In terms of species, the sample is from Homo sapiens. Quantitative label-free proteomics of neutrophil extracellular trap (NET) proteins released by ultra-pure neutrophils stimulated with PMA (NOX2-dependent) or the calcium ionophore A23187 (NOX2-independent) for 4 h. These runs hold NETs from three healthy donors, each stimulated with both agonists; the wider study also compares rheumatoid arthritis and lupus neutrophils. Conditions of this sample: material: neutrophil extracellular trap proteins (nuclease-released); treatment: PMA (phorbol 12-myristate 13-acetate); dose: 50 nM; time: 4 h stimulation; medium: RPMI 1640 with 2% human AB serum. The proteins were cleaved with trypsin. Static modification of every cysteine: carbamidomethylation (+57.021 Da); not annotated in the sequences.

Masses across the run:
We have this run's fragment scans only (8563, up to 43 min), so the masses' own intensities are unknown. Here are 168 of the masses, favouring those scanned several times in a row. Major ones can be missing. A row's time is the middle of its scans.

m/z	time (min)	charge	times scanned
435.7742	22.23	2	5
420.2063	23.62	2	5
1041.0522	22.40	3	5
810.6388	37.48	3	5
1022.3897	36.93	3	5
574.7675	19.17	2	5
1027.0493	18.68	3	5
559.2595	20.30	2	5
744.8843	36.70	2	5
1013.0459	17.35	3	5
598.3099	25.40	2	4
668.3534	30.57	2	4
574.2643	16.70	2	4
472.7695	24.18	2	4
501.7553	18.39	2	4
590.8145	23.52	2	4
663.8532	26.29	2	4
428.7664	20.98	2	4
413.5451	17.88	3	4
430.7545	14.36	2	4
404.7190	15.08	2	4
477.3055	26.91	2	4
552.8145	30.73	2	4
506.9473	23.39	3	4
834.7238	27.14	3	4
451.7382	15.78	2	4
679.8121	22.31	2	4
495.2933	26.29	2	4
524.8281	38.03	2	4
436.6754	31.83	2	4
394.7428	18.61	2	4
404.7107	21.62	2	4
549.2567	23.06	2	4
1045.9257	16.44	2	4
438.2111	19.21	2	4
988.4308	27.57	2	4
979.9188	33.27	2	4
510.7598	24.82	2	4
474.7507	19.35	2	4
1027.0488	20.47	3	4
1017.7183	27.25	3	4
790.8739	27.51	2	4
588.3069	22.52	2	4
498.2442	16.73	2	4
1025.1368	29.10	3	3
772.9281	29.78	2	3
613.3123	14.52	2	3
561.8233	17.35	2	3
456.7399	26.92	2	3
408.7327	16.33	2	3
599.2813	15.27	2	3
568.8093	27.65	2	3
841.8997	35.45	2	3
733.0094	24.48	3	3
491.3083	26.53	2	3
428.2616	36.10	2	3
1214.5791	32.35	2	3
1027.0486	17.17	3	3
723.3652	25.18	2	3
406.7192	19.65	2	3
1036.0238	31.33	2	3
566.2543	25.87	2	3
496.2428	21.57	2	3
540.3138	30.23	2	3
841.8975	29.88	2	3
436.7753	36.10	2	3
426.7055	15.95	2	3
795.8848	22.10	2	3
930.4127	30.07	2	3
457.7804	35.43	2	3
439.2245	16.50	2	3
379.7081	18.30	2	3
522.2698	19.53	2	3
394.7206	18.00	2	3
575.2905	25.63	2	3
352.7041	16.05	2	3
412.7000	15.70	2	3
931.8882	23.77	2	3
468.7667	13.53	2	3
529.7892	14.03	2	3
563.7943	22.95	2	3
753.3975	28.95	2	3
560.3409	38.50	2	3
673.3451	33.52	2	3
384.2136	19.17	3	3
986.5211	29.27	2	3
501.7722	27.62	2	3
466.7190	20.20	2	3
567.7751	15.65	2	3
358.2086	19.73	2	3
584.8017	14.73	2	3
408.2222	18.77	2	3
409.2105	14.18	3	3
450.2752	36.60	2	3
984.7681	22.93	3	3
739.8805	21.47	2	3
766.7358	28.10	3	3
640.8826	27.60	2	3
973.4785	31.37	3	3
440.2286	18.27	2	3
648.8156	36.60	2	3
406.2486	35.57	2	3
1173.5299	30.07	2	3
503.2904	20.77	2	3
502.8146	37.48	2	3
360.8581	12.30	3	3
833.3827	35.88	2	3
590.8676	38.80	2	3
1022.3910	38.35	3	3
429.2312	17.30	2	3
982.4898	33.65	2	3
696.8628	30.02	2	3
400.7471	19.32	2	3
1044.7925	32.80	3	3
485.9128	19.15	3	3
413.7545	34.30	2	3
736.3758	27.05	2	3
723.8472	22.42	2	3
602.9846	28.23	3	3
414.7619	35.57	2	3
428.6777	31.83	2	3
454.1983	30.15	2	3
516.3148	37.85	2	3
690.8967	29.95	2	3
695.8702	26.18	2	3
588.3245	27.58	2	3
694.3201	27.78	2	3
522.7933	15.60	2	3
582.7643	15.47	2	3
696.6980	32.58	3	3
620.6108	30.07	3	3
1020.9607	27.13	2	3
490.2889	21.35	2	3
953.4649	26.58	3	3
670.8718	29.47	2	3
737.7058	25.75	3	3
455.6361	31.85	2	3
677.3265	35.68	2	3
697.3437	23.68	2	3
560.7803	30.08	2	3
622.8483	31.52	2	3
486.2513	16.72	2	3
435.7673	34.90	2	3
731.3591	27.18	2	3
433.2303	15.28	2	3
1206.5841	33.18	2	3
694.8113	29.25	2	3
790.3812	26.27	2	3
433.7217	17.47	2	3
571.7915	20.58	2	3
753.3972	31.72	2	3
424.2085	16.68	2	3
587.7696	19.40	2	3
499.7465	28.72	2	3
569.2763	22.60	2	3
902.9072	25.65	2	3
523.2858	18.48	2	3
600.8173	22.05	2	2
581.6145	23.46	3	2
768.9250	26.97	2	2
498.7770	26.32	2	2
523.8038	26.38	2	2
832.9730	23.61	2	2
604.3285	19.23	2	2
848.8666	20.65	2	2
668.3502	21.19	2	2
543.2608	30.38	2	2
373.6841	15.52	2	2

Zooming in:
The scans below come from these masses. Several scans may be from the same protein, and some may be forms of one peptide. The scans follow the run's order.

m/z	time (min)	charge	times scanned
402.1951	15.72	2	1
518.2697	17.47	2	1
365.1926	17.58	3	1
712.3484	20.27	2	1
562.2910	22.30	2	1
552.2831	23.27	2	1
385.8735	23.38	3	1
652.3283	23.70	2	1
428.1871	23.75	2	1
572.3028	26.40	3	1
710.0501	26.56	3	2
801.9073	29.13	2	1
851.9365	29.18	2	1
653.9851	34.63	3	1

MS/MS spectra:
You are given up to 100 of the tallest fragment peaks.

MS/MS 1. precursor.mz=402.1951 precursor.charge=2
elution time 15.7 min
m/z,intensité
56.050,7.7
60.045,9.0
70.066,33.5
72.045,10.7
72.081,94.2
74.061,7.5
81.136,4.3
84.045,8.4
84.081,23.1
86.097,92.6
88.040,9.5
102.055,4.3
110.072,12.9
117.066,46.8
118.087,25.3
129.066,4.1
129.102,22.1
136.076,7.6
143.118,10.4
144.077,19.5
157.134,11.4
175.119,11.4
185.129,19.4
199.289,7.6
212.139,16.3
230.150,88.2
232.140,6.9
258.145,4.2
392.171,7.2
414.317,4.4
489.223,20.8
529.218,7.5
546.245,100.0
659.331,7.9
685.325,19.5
Labelled peaks:
60.045: a1
70.066: immonium P
86.097: immonium L/I
117.066: a2
175.119: y1
230.150: a3
258.145: b3
529.218: y4-NH3
546.245: y4
659.331: y5
Match: SGICPNR 80%

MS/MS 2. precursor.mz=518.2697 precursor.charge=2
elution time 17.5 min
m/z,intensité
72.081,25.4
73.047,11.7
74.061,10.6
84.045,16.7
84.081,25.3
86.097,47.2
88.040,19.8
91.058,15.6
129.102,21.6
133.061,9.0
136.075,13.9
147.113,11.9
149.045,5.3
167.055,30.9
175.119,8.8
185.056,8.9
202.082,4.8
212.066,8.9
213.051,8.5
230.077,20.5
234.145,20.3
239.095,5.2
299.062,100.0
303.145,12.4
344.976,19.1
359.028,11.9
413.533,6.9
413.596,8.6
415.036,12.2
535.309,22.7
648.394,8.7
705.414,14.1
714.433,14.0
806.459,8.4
Labelled peaks:
72.081: immonium V
74.061: immonium T
84.081: immonium K-NH3
86.097: immonium L/I
88.040: a1
129.102: y1-H2O
147.113: y1
202.082: a2
212.066: b2-H2O
213.051: b2-NH3
230.077: b2
234.145: y2
535.309: y5
648.394: y6
705.414: y7
806.459: y8
Match: DNTGITTVSK 99%

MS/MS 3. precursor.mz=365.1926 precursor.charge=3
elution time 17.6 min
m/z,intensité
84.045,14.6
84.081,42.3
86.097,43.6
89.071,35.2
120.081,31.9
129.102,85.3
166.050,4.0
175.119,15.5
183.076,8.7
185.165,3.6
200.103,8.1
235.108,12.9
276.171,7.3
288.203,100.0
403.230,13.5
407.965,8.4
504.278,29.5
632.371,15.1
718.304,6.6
Labelled peaks:
84.045: immonium Q-NH3
84.081: immonium K-NH3
86.097: immonium L/I
120.081: immonium F
175.119: y1
183.076: b2-NH3
200.103: b2
276.171: int(FK)
288.203: y2
403.230: y3
504.278: y4
632.371: y5
Match: AQDFKTDLR 99%

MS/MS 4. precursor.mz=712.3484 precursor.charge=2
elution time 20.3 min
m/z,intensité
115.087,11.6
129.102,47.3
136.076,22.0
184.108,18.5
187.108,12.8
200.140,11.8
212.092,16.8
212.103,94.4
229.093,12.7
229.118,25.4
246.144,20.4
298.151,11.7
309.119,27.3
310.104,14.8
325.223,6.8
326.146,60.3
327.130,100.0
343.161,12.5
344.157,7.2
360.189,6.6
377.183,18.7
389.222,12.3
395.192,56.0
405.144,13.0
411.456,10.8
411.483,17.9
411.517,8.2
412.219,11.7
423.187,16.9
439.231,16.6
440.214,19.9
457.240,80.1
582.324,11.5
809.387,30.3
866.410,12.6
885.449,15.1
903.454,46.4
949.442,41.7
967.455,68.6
Labelled peaks:
136.076: immonium Y
229.118: y2-NH3
246.144: y2
325.223: b3-CH4SO
326.146: int(PNN)
343.161: y3-NH3
360.189: y3
389.222: b3
405.144: int(M[+15.9949]EQ)
439.231: y4-H2O
440.214: y4-NH3
457.240: y4
582.324: b5-CH4SO
809.387: b6
866.410: b7
903.454: b8-CH4SO
949.442: b8-H2O
967.455: b8
Match: KLM[+15.9949]EQYGTPNNI 99%

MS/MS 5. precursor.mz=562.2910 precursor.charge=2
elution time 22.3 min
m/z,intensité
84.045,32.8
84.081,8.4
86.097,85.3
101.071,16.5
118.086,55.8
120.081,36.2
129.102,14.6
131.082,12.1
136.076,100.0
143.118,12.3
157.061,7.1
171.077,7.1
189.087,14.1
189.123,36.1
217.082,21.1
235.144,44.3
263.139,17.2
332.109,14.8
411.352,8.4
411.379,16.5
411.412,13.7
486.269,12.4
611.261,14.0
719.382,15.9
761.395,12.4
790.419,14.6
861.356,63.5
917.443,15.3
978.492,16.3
Labelled peaks:
84.045: immonium Q-NH3
86.097: immonium L/I
101.071: immonium Q
118.086: y1
120.081: immonium F
189.087: a2
189.123: y2
217.082: b2
486.269: b4
761.395: b6
917.443: b8-H2O
Match: TDLRFQSSAV 99%

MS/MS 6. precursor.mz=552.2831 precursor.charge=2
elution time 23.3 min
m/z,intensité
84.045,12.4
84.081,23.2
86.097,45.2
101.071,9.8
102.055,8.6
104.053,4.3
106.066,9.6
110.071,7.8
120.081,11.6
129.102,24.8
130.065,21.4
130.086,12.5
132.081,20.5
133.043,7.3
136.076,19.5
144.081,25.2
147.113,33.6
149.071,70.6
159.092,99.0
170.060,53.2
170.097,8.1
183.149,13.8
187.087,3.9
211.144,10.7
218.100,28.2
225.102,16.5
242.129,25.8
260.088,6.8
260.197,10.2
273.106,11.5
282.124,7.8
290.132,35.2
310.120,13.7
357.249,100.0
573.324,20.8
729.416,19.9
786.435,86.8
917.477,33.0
Labelled peaks:
84.045: immonium E-H2O
84.081: immonium K-NH3
86.097: immonium L/I
102.055: immonium E
104.053: immonium M
129.102: y1-H2O
130.086: y1-NH3
147.113: y1
159.092: immonium W
183.149: int(PL-CO)
211.144: int(PL)
260.197: y2
290.132: a2
357.249: y3
573.324: y5
729.416: y7
786.435: y8
917.477: y9
Match: WMGGVSEPLK 99%

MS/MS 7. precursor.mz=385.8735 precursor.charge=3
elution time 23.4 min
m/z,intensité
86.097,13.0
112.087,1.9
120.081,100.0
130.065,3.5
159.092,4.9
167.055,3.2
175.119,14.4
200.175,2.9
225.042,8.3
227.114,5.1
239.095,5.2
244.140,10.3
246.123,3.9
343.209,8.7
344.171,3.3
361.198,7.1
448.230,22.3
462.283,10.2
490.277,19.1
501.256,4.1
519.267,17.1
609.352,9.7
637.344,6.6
Labelled peaks:
112.087: immonium R-NH3
120.081: immonium F
159.092: immonium W
175.119: y1
227.114: b2-NH3
244.140: b2
343.209: b3
344.171: y2-NH3
361.198: y2
448.230: y3
462.283: a4
490.277: b4
501.256: y4-H2O
519.267: y4
609.352: a5
637.344: b5
Match: SRVFFASWR 99%

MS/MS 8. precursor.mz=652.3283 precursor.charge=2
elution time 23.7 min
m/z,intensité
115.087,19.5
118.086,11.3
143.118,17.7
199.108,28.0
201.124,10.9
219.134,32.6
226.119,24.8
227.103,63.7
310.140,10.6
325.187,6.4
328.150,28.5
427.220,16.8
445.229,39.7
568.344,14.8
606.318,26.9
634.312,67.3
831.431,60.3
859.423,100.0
Labelled peaks:
118.086: y1
199.108: int(PE-CO)
201.124: y2-H2O
219.134: y2
226.119: int(PQ)
227.103: int(PE)
310.140: int(PET-H2O)
328.150: int(PET)
427.220: y4-H2O
445.229: y4
606.318: a5
634.312: b5
831.431: a7
859.423: b7
Match: RFCGLPQPETV 90%

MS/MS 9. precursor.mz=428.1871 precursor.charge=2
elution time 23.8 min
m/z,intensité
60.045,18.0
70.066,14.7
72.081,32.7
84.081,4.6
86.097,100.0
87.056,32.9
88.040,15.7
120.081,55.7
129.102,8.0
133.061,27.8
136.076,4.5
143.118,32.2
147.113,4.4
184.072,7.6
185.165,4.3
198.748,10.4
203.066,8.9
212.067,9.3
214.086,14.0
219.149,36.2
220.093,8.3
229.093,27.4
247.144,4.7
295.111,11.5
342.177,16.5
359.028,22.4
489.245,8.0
Labelled peaks:
60.045: immonium S
86.097: immonium L/I
87.056: a1
120.081: immonium F
133.061: y1
203.066: y2-NH3
212.067: b2-NH3
220.093: y2
229.093: b2
295.111: int(FM[+15.9949])
342.177: b3
489.245: b4
Match: NNIFM[+15.9949]SN 99%

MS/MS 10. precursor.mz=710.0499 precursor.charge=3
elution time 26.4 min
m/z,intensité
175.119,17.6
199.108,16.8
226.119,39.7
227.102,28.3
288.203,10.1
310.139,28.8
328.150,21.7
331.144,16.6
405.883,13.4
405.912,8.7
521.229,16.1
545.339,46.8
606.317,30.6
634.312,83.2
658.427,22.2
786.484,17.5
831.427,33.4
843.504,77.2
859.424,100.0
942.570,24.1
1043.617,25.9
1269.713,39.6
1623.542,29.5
Against scan 8, the neutral mass is about 824.49 Da heavier. Recurring here: that scan's b5 and b7. Shifted by that mass: scan 8's y1 to 942.570 (y9 here), y2 to 1043.617 (y10 here), y4 to 1269.713 (y12 here).
Labelled peaks:
175.119: y1
199.108: int(PE-CO)
226.119: int(PQ)
227.102: int(PE)
288.203: y2
310.139: int(PET-H2O)
328.150: int(PET)
331.144: int(CGL)
521.229: b4
545.339: y5
606.317: a5
634.312: b5
658.427: y6
786.484: y7
831.427: a7
843.504: y8
859.424: b7
942.570: y9
1043.617: y10
1269.713: y12
Match: RFCGLPQPETVGQLGTVLR 99%

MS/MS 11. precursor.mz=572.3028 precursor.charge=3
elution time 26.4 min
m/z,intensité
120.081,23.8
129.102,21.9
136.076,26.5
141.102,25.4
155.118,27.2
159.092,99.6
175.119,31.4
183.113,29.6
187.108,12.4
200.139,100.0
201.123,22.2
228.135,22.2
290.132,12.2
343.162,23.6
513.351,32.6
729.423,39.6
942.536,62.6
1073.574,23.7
Labelled peaks:
159.092: immonium W
175.119: y1
187.108: int(VS)
200.139: a2
228.135: b2
343.162: b3
513.351: y4
729.423: y6
942.536: y9
1073.574: y10
Match: NIDIWMGGVSEPLKR 99%

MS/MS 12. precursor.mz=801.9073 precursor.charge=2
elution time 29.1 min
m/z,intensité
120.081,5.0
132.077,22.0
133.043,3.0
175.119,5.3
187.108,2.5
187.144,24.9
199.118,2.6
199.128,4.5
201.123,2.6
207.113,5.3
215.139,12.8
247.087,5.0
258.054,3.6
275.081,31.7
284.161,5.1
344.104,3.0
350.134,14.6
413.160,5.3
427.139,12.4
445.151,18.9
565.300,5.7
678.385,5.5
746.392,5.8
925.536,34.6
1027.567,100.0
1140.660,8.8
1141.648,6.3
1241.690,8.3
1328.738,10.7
Labelled peaks:
133.043: immonium C(cam)
175.119: y1
187.144: int(TL-CO)
215.139: int(TL)
247.087: a2
258.054: b2-NH3
275.081: b2
344.104: b3-H2O
445.151: b4-H2O
746.392: y6
1027.567: y9
1140.660: y10
1241.690: y11
1328.738: y12
Match: NCSTLPALNLASWR 90%

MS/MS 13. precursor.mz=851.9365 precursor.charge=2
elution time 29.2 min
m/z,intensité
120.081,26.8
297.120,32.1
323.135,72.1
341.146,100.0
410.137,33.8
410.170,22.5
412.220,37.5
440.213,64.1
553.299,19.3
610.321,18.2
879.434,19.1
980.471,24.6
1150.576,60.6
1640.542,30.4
Labelled peaks:
323.135: b3-H2O
341.146: b3
412.220: a4
440.213: b4
553.299: b5
610.321: b6
879.434: y7
980.471: y8
1150.576: y10
Match: [-17.0265]-QTQVLGLTQTCETLK 90%

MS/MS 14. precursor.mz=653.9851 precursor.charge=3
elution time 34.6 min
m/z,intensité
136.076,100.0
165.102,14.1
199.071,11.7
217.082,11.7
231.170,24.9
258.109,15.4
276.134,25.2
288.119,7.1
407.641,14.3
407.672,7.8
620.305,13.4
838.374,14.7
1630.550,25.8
Labelled peaks:
136.076: immonium Y
199.071: int(SE-H2O)
217.082: int(SE)
231.170: y2
258.109: int(QE)
276.134: b2
288.119: int(EAS)
620.305: b6
838.374: b8
Match: FQSSAVM[+15.9949]ALQEASEAYLV 60%

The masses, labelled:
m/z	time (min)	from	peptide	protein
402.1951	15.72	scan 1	SGICPNR (uncertain)	CPS1, if the peptide is right
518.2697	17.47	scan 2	DNTGITTVSK	MPO
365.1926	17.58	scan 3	AQDFKTDLR	H3C1 (or a close relative)
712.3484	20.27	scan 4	KLM[+15.9949]EQYGTPNNI	MPO
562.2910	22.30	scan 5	TDLRFQSSAV	H3C1 (or a close relative)
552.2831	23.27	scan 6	WMGGVSEPLK	MPO
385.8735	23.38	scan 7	SRVFFASWR	MPO
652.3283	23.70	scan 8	RFCGLPQPETV	MPO
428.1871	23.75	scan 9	NNIFM[+15.9949]SN	MPO
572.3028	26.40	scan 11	NIDIWMGGVSEPLKR	MPO
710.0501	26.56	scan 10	RFCGLPQPETVGQLGTVLR	MPO
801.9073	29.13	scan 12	NCSTLPALNLASWR	MPO
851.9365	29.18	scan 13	[-17.0265]-QTQVLGLTQTCETLK	ITGAM
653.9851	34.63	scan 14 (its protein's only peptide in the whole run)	FQSSAVM[+15.9949]ALQEASEAYLV (uncertain)	H3C15, if the peptide is right (rests on one peptide)

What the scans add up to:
- Scans 2, 4, 6, 7, 8, 9, 10, 11 and 12: 9 peptides of Myeloperoxidase (MPO, P05164). These scans cover residues 528-536, 604-622, 629-653, 705-721 and 729-742 of its 745 residues.
- Scans 3 and 5: 2 peptides of Histone H3.1 (H3C1, P68431). These scans cover residues 76-90 of its 136 residues. Each could also come from a close relative.